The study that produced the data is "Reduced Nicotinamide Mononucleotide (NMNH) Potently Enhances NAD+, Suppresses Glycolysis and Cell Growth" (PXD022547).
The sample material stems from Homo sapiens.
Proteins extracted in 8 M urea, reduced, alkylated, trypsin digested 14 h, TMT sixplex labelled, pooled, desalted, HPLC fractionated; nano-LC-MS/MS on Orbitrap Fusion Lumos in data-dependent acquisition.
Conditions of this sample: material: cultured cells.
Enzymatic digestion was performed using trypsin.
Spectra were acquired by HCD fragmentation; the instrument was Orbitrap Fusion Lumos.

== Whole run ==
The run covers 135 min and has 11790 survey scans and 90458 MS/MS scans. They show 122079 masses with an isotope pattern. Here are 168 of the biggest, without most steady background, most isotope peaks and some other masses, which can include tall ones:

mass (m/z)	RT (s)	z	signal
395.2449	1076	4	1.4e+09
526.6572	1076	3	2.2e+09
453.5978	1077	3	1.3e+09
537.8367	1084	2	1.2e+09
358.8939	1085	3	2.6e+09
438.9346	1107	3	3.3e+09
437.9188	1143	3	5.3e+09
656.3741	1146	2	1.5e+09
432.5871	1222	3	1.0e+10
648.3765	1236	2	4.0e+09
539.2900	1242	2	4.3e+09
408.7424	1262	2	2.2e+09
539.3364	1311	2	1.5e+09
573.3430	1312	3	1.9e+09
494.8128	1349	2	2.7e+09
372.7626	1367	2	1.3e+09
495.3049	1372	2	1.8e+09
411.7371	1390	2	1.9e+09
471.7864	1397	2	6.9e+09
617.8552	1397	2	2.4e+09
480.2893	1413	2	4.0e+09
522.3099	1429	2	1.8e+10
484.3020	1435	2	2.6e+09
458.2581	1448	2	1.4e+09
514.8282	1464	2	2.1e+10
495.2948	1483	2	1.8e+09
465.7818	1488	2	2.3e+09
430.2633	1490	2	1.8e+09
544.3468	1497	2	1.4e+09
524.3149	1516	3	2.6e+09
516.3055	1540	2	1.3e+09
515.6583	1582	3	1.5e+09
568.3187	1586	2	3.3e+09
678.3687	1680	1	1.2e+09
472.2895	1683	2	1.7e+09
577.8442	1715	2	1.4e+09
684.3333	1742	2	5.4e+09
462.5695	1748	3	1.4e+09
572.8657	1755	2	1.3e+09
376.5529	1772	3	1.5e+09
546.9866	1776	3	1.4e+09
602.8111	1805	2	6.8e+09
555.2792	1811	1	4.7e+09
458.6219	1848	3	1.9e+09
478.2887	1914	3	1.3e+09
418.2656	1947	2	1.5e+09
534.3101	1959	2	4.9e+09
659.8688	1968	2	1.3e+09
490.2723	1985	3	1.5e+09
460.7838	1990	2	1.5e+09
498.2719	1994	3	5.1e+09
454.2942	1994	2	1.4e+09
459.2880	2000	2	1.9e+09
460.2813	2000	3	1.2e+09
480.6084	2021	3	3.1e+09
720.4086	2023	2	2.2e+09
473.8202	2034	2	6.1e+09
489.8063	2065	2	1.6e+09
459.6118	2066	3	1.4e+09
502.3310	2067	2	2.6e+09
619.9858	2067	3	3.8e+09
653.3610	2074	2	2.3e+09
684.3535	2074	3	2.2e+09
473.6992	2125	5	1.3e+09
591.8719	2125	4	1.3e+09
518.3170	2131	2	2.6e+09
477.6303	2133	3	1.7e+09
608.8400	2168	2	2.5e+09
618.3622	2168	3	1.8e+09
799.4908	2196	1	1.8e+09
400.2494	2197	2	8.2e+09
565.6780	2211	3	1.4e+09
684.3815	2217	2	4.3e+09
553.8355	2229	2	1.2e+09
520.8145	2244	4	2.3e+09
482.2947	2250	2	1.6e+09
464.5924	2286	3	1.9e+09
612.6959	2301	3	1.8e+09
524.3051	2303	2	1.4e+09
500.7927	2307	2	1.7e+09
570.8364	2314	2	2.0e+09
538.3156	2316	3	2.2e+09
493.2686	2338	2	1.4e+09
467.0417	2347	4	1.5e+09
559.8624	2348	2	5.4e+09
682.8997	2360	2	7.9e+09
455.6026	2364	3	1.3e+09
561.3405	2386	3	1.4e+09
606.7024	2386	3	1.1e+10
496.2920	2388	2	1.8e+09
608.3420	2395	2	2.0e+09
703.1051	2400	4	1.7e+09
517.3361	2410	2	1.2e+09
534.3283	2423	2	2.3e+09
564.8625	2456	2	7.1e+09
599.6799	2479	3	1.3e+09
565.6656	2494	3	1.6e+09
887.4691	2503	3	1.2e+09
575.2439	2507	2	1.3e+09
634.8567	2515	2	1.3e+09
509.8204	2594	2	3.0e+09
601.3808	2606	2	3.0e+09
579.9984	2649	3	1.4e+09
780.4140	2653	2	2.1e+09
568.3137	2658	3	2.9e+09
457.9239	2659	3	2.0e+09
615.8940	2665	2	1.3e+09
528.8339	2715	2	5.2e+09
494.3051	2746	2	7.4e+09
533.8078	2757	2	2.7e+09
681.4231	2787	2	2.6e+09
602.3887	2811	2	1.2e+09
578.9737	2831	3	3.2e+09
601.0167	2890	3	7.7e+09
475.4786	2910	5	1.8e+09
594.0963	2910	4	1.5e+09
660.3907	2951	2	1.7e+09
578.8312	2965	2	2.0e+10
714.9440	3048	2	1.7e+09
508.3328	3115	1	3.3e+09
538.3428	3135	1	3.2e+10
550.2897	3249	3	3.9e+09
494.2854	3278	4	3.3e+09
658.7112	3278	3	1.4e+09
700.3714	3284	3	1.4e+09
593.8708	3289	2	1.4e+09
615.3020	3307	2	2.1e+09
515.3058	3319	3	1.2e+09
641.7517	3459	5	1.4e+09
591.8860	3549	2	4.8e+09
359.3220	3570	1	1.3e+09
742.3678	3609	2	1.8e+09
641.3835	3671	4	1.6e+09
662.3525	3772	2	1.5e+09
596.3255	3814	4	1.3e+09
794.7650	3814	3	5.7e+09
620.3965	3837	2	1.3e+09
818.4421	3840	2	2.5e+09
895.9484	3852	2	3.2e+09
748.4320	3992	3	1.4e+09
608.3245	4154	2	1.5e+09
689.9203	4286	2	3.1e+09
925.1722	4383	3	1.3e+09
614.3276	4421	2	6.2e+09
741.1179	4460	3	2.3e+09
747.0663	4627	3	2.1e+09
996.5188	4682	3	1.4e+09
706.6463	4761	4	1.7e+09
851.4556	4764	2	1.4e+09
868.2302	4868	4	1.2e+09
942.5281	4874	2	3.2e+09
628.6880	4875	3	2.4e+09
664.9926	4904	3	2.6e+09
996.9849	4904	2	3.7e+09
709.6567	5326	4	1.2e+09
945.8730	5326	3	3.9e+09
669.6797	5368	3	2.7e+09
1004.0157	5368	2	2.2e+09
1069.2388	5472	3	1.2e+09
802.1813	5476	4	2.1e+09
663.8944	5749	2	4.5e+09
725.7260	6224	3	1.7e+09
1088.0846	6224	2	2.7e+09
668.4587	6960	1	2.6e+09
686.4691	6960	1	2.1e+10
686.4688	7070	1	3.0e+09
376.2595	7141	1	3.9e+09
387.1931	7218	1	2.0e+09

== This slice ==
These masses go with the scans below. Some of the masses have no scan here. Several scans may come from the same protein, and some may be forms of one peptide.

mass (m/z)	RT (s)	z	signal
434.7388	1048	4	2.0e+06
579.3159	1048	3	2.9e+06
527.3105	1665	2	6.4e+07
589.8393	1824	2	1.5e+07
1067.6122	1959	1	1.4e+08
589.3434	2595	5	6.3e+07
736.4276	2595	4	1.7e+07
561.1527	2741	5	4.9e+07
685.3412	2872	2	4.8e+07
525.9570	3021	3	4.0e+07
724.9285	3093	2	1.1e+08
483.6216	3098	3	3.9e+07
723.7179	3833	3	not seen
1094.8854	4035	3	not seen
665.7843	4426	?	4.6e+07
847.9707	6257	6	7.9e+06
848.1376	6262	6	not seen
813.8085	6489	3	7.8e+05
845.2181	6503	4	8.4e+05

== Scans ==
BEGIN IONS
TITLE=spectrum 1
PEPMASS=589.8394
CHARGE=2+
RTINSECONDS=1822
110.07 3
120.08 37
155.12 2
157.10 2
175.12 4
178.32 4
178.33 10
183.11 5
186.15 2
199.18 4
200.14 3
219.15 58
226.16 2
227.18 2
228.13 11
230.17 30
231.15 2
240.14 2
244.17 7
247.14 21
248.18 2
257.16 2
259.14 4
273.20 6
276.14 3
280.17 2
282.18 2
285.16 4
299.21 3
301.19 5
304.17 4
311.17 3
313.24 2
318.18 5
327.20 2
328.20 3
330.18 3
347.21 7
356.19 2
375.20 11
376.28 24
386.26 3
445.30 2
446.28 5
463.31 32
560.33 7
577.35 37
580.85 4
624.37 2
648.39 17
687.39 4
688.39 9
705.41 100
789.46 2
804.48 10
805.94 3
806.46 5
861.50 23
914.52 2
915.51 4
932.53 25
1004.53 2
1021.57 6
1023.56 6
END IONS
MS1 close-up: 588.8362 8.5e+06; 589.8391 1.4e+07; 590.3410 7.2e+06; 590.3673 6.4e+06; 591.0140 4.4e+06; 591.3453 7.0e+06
Interpretation: FVAGVGANSK[+229.1629]
Probability correct: 0.99
From: GTP-binding protein 10 (GTPBP10, A4D1E9)
Peak identities: {"y1": 376.28, "y2": 463.31, "y3": 577.35, "y4": 648.39, "y5": 705.41, "y6": 804.48, "y7": 861.50, "y8": 932.53, "b2": 247.14, "b3": 318.18, "b4": 375.20, "y2-H2O": 445.30, "y2-NH3": 446.28, "y3-NH3": 560.33, "y5-H2O": 687.39, "y5-NH3": 688.39, "y8-H2O": 914.52, "y8-NH3": 915.51, "a2": 219.15, "a4": 347.21, "GV internal": 157.10, "VAG internal": 228.13, "AGVG internal": 285.16, "F immonium": 120.08, "intact tag": 230.17}

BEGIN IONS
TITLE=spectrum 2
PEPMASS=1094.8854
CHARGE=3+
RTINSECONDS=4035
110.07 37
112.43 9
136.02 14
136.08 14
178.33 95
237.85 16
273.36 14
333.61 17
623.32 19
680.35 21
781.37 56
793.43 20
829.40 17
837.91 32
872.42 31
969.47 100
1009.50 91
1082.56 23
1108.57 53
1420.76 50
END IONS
Interpretation: [+229.1629]-ASEYITDVHSNDLSTPQILPSNEGVNPR
Probability correct: 0.90
From: Ubiquitin carboxyl-terminal hydrolase 33 (USP33, Q8TEY7)
Peak identities: {"y8": 872.42, "y9": 969.47, "y10": 1082.56, "y13": 1420.76, "b4": 680.35, "b5": 793.43, "b7": 1009.50, "b8": 1108.57, "b9(2+)": 623.32, "b12(2+)": 781.37, "b13(2+)": 837.91, "b13-NH3(2+)": 829.40, "H immonium": 110.07, "Y immonium": 136.08}

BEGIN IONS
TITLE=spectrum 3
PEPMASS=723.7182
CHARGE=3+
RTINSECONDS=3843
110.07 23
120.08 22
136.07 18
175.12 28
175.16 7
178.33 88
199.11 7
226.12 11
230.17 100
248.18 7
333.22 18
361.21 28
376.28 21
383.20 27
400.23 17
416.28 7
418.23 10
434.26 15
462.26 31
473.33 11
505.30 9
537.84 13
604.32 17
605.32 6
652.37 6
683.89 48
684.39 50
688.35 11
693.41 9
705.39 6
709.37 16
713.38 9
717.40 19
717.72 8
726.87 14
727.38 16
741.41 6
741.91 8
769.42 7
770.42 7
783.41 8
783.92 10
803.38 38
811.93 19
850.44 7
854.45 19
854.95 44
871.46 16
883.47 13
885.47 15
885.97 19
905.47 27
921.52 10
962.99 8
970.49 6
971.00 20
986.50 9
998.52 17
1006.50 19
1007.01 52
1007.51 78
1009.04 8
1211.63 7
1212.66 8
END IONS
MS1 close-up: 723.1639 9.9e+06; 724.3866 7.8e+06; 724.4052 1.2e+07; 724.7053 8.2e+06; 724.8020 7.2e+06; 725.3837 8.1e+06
Interpretation: [+229.1629]-MTPEDYEK[+229.1629]LGFPGAR
Probability correct: 0.99
From: NmrA-like family domain-containing protein 1 (NMRAL1, Q9HBL8)
Peak identities: {"y1": 175.12, "y4": 400.23, "y6": 604.32, "y7": 717.40, "y8(2+)": 537.84, "y10(2+)": 683.89, "y11(2+)": 741.41, "y13(2+)": 854.45, "b1": 361.21, "b2": 462.26, "b4": 688.35, "b5": 803.38, "b8(2+)": 726.87, "b9(2+)": 783.41, "b10(2+)": 811.93, "b11(2+)": 885.47, "y4-NH3": 383.20, "a1": 333.22, "a2": 434.26, "parent-H2O(3+)": 717.72, "PGA internal": 226.12, "F immonium": 120.08, "Y immonium": 136.07, "intact tag": 230.17, "y10(2+) isotope": 684.39, "b8(2+) isotope": 727.38, "y11(2+) isotope": 741.91, "b9(2+) isotope": 783.92, "b11(2+) isotope": 885.97}

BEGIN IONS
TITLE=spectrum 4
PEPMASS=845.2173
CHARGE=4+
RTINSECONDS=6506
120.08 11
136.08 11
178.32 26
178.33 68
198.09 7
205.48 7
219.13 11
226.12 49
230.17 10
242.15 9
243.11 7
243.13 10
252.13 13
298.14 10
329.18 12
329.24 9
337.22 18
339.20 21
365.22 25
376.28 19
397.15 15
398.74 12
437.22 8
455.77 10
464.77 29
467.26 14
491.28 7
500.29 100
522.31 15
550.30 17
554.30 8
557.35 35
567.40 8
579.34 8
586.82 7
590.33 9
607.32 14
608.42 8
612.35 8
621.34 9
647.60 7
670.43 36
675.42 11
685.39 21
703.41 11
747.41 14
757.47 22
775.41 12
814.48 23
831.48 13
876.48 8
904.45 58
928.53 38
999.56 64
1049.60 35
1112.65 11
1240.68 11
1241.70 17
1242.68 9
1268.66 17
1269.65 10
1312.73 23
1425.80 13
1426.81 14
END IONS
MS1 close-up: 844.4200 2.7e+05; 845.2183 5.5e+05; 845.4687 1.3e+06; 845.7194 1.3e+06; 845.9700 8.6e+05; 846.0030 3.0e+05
Interpretation: [+229.1629]-VLDLSGNALEALPPGQGLGPAEPPGLPQLQSL
Probability correct: 0.90
From: Leucine-rich repeat-containing protein 47 (LRRC47, Q8N1G4)
Peak identities: {"y2": 219.13, "y6": 685.39, "y10": 1049.60, "b1": 329.24, "b3": 557.35, "b4": 670.43, "b5": 757.47, "b6": 814.48, "b7": 928.53, "b8": 999.56, "b9": 1112.65, "b10": 1241.70, "b11": 1312.73, "b12": 1425.80, "y3-H2O": 329.18, "GPA internal": 226.12, "GNA internal": 243.11, "PPG internal": 252.13, "PAE internal": 298.14, "LPQ internal": 339.20, "LPPG internal": 365.22, "PPGQG internal": 437.22, "PQLQ internal": 467.26, "PPGQGL internal": 550.30, "PQLQS internal": 554.30, "PPGLPQ internal": 590.33, "intact tag": 230.17, "b12 isotope": 1426.81}

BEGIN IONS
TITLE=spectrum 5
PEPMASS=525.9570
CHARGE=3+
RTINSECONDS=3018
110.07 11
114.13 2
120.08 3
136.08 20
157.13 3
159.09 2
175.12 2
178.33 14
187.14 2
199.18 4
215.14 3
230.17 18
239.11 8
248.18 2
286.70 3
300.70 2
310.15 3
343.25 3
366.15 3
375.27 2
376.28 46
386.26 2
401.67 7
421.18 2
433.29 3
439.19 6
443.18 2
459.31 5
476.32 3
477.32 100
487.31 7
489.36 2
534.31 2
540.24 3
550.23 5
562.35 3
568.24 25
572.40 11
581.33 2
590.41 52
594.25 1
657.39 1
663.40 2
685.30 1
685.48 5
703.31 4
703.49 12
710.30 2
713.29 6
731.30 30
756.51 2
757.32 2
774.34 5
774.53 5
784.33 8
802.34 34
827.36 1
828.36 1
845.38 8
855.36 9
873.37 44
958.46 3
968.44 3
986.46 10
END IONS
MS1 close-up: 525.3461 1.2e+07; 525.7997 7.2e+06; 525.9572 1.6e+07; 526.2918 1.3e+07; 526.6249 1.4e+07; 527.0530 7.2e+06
Interpretation: HTAEEYAALLTK[+229.1629]
Probability correct: 0.99
From: NmrA-like family domain-containing protein 1 (NMRAL1, Q9HBL8)
Peak identities: {"y1": 376.28, "y2": 477.32, "y3": 590.41, "y4": 703.49, "y5": 774.53, "b2": 239.11, "b3": 310.15, "b4": 439.19, "b5": 568.24, "b6": 731.30, "b6(2+)": 366.15, "b7": 802.34, "b7(2+)": 401.67, "b8": 873.37, "b9": 986.46, "y2-H2O": 459.31, "y3-H2O": 572.40, "y3-H2O(2+)": 286.70, "y4-H2O": 685.48, "y4-H2O(2+)": 343.25, "y5-H2O": 756.51, "b4-H2O": 421.18, "b5-H2O": 550.23, "b6-H2O": 713.29, "b7-H2O": 784.33, "b8-H2O": 855.36, "b9-H2O": 968.44, "a5": 540.24, "a6": 703.31, "a7": 774.34, "a8": 845.38, "a9": 958.46, "LT-CO internal": 187.14, "LT internal": 215.14, "H immonium": 110.07, "Y immonium": 136.08, "intact tag": 230.17}

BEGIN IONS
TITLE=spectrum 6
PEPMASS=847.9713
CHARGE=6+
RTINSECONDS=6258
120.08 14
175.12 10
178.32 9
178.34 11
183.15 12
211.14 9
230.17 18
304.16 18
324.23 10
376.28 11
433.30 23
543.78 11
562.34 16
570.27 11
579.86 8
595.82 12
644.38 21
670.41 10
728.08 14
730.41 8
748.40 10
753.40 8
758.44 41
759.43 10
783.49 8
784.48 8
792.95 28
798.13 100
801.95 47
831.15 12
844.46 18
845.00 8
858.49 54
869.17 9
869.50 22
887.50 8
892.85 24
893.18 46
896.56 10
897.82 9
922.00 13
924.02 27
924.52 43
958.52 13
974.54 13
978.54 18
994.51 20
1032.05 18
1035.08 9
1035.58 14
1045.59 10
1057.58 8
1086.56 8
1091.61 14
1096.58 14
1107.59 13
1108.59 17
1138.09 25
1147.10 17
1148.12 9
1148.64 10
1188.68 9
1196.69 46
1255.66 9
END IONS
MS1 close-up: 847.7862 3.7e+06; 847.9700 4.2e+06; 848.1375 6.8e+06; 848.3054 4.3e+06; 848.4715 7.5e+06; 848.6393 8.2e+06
Interpretation: [+229.1629]-LLESK[+229.1629]EELDSLMTDETIANVPILILGNK[+229.1629]IDRPEAISEER picked at isotope +1
Probability correct: 0.98
From: Small COPII coat GTPase SAR1B (SAR1B, Q9Y6B6)
Peak identities: {"y1": 175.12, "y2": 304.16, "y9": 1086.56, "y9(2+)": 543.78, "y14(2+)": 922.00, "y15(2+)": 978.54, "y16(2+)": 1035.08, "y17(2+)": 1091.61, "y17(3+)": 728.08, "y19(2+)": 1196.69, "y19(3+)": 798.13, "y20(3+)": 831.15, "y21(3+)": 869.17, "y22(3+)": 892.85, "b6(2+)": 579.86, "b7(2+)": 644.38, "b9(2+)": 758.44, "b10(2+)": 801.95, "b11(2+)": 858.49, "b12(2+)": 924.02, "b13(2+)": 974.54, "b14(2+)": 1032.05, "b15(2+)": 1096.58, "b16(2+)": 1147.10, "b10-H2O(2+)": 792.95, "b16-H2O(2+)": 1138.09, "PI-CO internal": 183.15, "PI internal": 211.14, "PIL internal": 324.23, "intact tag": 230.17, "y21(3+) isotope": 869.50, "y22(3+) isotope": 893.18, "b12(2+) isotope": 924.52, "y16(2+) isotope": 1035.58}

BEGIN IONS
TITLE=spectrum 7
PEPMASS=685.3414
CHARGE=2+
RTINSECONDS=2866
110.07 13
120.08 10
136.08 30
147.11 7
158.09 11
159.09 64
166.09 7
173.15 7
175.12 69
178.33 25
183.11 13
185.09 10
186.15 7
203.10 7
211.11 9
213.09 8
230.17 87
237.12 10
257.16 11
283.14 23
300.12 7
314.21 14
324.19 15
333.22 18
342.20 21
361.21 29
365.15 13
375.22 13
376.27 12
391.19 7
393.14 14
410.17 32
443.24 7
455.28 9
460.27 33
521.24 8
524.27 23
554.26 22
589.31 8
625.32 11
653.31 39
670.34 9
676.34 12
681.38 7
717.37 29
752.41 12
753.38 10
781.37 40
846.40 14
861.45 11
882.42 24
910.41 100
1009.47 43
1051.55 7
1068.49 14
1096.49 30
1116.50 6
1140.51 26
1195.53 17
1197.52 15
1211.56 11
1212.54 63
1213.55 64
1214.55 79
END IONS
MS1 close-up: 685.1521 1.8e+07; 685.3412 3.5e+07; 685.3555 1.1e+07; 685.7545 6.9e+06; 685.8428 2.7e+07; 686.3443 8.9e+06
Interpretation: [+229.1629]-MYEQEWVR
Probability correct: 0.99
From: Coagulation factor V (F5, P12259)
Peak identities: {"y1": 175.12, "y3": 460.27, "y4": 589.31, "y5": 717.37, "y6": 846.40, "y7": 1009.47, "b1": 361.21, "b2": 524.27, "b3": 653.31, "b4": 781.37, "b5": 910.41, "b6": 1096.49, "y1-NH3": 158.09, "y2-NH3": 257.16, "y3-NH3": 443.24, "a1": 333.22, "a3": 625.32, "a5": 882.42, "a6": 1068.49, "parent-H2O(2+)": 676.34, "Y immonium": 136.08, "W immonium": 159.09, "intact tag": 230.17}

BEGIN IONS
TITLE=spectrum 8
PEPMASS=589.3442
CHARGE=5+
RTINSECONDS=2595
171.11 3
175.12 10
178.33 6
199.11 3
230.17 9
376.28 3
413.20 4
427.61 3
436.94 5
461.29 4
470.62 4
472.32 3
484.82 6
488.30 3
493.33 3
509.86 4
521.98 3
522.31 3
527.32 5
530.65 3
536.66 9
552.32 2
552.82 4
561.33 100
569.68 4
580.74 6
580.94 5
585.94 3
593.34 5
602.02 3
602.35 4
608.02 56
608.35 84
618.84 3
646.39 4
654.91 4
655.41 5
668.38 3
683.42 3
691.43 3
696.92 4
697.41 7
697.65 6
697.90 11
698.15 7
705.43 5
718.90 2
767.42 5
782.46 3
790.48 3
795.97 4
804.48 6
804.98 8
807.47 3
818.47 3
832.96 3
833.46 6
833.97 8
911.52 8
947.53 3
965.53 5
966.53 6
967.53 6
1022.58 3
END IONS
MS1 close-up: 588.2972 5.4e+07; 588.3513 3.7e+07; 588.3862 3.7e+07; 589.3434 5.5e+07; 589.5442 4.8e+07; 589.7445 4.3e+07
Interpretation: [+229.1629]-K[+229.1629]LERPPETPTVDPTVK[+229.1629]YER
Probability correct: 0.90
From: Chromodomain-helicase-DNA-binding protein 4 (CHD4, Q14839)
Peak identities: {"y1": 175.12, "y7(2+)": 561.33, "y8(2+)": 618.84, "y9(2+)": 668.38, "y10(2+)": 718.90, "y11(2+)": 767.42, "b4(2+)": 493.33, "b7(2+)": 654.91, "b7(3+)": 436.94, "b8(2+)": 705.43, "b8(3+)": 470.62, "b10(2+)": 804.48, "b10(3+)": 536.66, "b11(3+)": 569.68, "b12(2+)": 911.52, "b12(3+)": 608.02, "y4-NH3": 807.47, "y7-H2O(2+)": 552.32, "y7-NH3(2+)": 552.82, "b4-NH3(2+)": 484.82, "b7-NH3(2+)": 646.39, "b8-NH3(2+)": 696.92, "b10-NH3(2+)": 795.97, "parent-NH3(5+)": 585.94, "TP-CO internal": 171.11, "TP internal": 199.11, "PTVD internal": 413.20, "intact tag": 230.17, "b12(3+) isotope": 608.35, "b10(2+) isotope": 804.98}

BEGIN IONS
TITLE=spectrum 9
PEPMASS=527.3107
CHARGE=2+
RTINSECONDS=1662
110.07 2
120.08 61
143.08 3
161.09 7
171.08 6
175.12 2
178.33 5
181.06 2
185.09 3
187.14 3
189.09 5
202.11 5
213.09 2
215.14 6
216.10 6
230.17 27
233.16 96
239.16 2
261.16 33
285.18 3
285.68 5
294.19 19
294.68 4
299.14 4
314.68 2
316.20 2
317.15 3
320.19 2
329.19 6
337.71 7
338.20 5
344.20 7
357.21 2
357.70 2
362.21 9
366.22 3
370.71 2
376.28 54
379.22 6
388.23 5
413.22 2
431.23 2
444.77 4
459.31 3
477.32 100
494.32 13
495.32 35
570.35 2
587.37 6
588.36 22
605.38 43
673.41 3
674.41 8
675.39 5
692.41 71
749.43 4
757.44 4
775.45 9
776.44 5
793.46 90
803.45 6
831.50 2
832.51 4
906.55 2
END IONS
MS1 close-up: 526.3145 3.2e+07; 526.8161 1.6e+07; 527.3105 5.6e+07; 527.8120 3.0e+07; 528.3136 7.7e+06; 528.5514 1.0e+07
Interpretation: FLTSQTK[+229.1629]
Probability correct: 0.99
From: Leucine-rich repeat-containing protein 47 (LRRC47, Q8N1G4)
Peak identities: {"y1": 376.28, "y2": 477.32, "y3": 605.38, "y4": 692.41, "y5": 793.46, "y6": 906.55, "b2": 261.16, "b3": 362.21, "y2-H2O": 459.31, "y3-H2O": 587.37, "y3-NH3": 588.36, "y4-H2O": 674.41, "y4-NH3": 675.39, "y4-H2O(2+)": 337.71, "y4-NH3(2+)": 338.20, "y5-H2O": 775.45, "y5-NH3": 776.44, "y5-H2O(2+)": 388.23, "y6-H2O(2+)": 444.77, "b3-H2O": 344.20, "b4-H2O": 431.23, "a2": 233.16, "TS-CO internal": 161.09, "TS-H2O internal": 171.08, "LT-CO internal": 187.14, "TS internal": 189.09, "LT internal": 215.14, "SQ internal": 216.10, "TSQ-H2O internal": 299.14, "TSQ internal": 317.15, "F immonium": 120.08, "intact tag": 230.17}

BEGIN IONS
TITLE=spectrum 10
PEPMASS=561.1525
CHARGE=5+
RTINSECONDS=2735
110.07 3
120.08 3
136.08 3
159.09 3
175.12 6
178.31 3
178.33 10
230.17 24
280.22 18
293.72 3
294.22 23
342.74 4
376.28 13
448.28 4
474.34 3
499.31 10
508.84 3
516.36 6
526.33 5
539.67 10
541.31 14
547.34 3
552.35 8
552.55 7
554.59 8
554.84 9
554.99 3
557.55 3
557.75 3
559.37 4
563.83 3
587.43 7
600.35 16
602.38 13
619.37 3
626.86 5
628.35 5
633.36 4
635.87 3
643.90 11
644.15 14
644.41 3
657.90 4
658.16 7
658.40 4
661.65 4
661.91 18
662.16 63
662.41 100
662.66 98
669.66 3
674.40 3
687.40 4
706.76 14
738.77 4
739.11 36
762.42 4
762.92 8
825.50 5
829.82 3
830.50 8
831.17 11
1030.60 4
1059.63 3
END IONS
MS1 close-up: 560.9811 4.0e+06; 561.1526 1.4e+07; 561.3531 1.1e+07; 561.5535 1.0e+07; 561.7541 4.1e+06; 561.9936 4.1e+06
Interpretation: [+229.1629]-K[+229.1629]PPTDEELK[+229.1629]ETIK[+229.1629]K[+229.1629]
Probability correct: 0.99
From: Protein DEK (DEK, P35659)
Peak identities: {"y1": 376.28, "y4(2+)": 474.34, "y7(3+)": 516.36, "y8(3+)": 559.37, "y9(3+)": 602.38, "y11(3+)": 674.40, "y12(2+)": 1059.63, "y12(3+)": 706.76, "y13(3+)": 739.11, "b1": 587.43, "b1(2+)": 294.22, "b2(2+)": 342.74, "b5(2+)": 499.31, "b6(2+)": 563.83, "b7(2+)": 628.35, "parent-H2O(5+)": 557.55, "parent-NH3(5+)": 557.75, "intact tag": 230.17}

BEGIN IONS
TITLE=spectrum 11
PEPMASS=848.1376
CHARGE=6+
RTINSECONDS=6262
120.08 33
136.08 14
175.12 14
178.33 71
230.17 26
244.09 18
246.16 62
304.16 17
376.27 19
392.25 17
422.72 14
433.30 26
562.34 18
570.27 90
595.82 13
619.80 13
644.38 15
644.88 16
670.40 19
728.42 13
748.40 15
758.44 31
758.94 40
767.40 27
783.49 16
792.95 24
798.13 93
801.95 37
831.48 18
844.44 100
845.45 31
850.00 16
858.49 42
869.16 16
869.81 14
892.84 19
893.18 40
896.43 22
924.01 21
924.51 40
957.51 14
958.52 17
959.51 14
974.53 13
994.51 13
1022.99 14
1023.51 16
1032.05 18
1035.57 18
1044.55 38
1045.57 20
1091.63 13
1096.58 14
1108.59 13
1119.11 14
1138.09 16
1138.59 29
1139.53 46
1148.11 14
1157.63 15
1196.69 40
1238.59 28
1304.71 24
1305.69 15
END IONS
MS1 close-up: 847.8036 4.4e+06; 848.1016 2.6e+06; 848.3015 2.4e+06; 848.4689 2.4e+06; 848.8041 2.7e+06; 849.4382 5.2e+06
Interpretation: [+229.1629]-LLESK[+229.1629]EELDSLMTDETIANVPILILGNK[+229.1629]IDRPEAISEER picked at isotope +2
Probability correct: 0.85
From: Small COPII coat GTPase SAR1B (SAR1B, Q9Y6B6)
Peak identities: {"y1": 175.12, "y2": 304.16, "y17(2+)": 1091.63, "y19(2+)": 1196.69, "y19(3+)": 798.13, "y21(3+)": 869.16, "y22(3+)": 892.84, "y26(3+)": 1045.57, "b7(2+)": 644.38, "b9(2+)": 758.44, "b10(2+)": 801.95, "b11(2+)": 858.49, "b12(2+)": 924.01, "b13(2+)": 974.53, "b14(2+)": 1032.05, "b15(2+)": 1096.58, "b10-H2O(2+)": 792.95, "b11-NH3(2+)": 850.00, "b16-H2O(2+)": 1138.09, "b16-NH3(2+)": 1138.59, "intact tag": 230.17, "b7(2+) isotope": 644.88, "b9(2+) isotope": 758.94, "y22(3+) isotope": 893.18, "b12(2+) isotope": 924.51}

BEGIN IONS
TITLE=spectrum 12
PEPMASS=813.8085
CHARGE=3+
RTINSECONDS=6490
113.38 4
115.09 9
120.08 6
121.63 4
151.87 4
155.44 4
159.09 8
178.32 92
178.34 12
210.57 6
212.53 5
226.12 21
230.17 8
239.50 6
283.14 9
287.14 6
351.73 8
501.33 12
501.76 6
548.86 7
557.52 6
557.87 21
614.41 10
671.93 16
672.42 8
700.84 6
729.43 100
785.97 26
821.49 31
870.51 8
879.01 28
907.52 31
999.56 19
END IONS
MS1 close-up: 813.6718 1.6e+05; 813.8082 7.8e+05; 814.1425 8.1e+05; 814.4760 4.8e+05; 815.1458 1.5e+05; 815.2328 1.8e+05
Interpretation: [+229.1629]-K[+229.1629]DVLSIIDDLADGPQILVG
Probability correct: 0.99
From: Palmitoyl-protein thioesterase ABHD10, mitochondrial (ABHD10, Q9NUJ1)
Peak identities: {"b2(2+)": 351.73, "b5(2+)": 501.33, "b6(2+)": 557.87, "b7(2+)": 614.41, "b8(2+)": 671.93, "b9(2+)": 729.43, "b10(2+)": 785.97, "b11(2+)": 821.49, "b12(2+)": 879.01, "b13(2+)": 907.52, "b6-H2O(2+)": 548.86, "b12-NH3(2+)": 870.51, "PQ internal": 226.12, "GPQ internal": 283.14, "intact tag": 230.17}

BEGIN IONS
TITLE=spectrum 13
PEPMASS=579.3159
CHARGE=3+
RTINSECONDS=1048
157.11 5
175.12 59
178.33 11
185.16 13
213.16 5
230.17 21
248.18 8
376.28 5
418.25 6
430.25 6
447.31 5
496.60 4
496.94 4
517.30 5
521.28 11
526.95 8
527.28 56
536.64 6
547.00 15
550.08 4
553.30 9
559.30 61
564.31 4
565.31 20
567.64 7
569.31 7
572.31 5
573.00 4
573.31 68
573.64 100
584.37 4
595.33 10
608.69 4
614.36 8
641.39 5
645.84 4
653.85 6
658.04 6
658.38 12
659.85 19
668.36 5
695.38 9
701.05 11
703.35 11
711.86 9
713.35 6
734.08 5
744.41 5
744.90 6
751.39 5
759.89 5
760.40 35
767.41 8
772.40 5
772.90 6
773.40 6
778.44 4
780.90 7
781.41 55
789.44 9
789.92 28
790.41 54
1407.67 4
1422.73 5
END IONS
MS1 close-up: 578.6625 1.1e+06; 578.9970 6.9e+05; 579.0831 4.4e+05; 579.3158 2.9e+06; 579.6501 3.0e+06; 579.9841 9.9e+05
Interpretation: [+229.1629]-AEGSEK[+229.1629]EESRR
Probability correct: 0.99
From: Leucine-rich repeat-containing protein 47 (LRRC47, Q8N1G4)
Peak identities: {"y1": 175.12, "y3": 418.25, "y6(2+)": 517.30, "y9(2+)": 653.85, "b2": 430.25, "b5": 703.35, "b7(2+)": 595.33, "b8(2+)": 659.85, "b10(2+)": 781.41, "y1-H2O": 157.11, "b10-H2O(2+)": 772.40, "b10-NH3(2+)": 772.90, "parent-H2O(3+)": 573.31, "parent-NH3(3+)": 573.64, "intact tag": 230.17, "b10-NH3(2+) isotope": 773.40}

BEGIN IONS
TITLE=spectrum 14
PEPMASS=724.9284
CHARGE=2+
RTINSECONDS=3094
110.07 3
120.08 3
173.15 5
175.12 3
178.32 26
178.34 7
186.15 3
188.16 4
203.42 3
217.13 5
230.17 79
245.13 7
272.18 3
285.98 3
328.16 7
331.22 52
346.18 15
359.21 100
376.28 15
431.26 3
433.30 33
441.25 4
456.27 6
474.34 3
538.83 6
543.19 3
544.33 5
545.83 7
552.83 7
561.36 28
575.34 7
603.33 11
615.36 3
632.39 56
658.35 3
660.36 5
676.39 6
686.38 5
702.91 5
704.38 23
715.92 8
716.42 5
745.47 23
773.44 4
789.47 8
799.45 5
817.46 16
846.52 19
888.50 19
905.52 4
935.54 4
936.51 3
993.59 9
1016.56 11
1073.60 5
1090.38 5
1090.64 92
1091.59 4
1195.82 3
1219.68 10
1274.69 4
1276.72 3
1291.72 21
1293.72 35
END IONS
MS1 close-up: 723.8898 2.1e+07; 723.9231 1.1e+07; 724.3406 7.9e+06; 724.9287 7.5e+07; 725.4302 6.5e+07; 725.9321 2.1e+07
Interpretation: [+229.1629]-EPFTIAQGK[+229.1629]
Probability correct: 0.99
From: Protein DEK (DEK, P35659)
Peak identities: {"y1": 376.28, "y2": 433.30, "y3": 561.36, "y4": 632.39, "y5": 745.47, "y6": 846.52, "y7": 993.59, "y8": 1090.64, "y8(2+)": 545.83, "b1": 359.21, "b2": 456.27, "b3": 603.33, "b4": 704.38, "b5": 817.46, "b6": 888.50, "b7": 1016.56, "y3-NH3": 544.33, "a1": 331.22, "a3": 575.34, "a5": 789.47, "parent-H2O(2+)": 715.92, "parent-NH3(2+)": 716.42, "PF-CO internal": 217.13, "PF internal": 245.13, "PFT-H2O internal": 328.16, "PFT internal": 346.18, "PFTIAQ internal": 658.35, "F immonium": 120.08, "intact tag": 230.17}

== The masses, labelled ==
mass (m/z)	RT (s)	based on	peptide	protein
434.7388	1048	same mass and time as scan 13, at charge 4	[+229.1629]-AEGSEK[+229.1629]EESRR	LRRC47
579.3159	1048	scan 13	[+229.1629]-AEGSEK[+229.1629]EESRR	LRRC47
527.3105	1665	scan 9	FLTSQTK[+229.1629]	LRRC47
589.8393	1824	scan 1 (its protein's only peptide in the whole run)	FVAGVGANSK[+229.1629]	GTPBP10 (rests on one peptide)
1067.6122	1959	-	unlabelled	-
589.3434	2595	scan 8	[+229.1629]-K[+229.1629]LERPPETPTVDPTVK[+229.1629]YER	CHD4
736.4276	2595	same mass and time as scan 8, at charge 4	[+229.1629]-K[+229.1629]LERPPETPTVDPTVK[+229.1629]YER	CHD4
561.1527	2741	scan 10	[+229.1629]-K[+229.1629]PPTDEELK[+229.1629]ETIK[+229.1629]K[+229.1629]	DEK
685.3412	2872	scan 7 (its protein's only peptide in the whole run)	[+229.1629]-MYEQEWVR	F5 (rests on one peptide)
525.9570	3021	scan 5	HTAEEYAALLTK[+229.1629]	NMRAL1
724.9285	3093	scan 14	[+229.1629]-EPFTIAQGK[+229.1629]	DEK
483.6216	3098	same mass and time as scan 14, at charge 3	[+229.1629]-EPFTIAQGK[+229.1629]	DEK
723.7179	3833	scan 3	[+229.1629]-MTPEDYEK[+229.1629]LGFPGAR	NMRAL1
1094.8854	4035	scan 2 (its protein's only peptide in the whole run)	[+229.1629]-ASEYITDVHSNDLSTPQILPSNEGVNPR	USP33 (rests on one peptide)
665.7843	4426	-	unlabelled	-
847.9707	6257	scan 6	[+229.1629]-LLESK[+229.1629]EELDSLMTDETIANVPILILGNK[+229.1629]IDRPEAISEER picked at isotope +1	SAR1B
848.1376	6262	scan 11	[+229.1629]-LLESK[+229.1629]EELDSLMTDETIANVPILILGNK[+229.1629]IDRPEAISEER picked at isotope +2	SAR1B
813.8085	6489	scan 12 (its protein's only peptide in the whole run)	[+229.1629]-K[+229.1629]DVLSIIDDLADGPQILVG	ABHD10 (rests on one peptide)
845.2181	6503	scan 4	[+229.1629]-VLDLSGNALEALPPGQGLGPAEPPGLPQLQSL	LRRC47

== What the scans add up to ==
- Scans 3 and 5: 2 peptides of NmrA-like family domain-containing protein 1 (NMRAL1, Q9HBL8). These scans cover residues 219-230 and 241-255 of its 299 residues.
- Scans 4, 9 and 13: 3 peptides of Leucine-rich repeat-containing protein 47 (LRRC47, Q8N1G4). These scans cover residues 103-134, 272-282 and 355-361 of its 583 residues.
- Scans 10 and 14: 2 peptides of Protein DEK (DEK, P35659). These scans cover residues 76-84 and 318-331 of its 375 residues.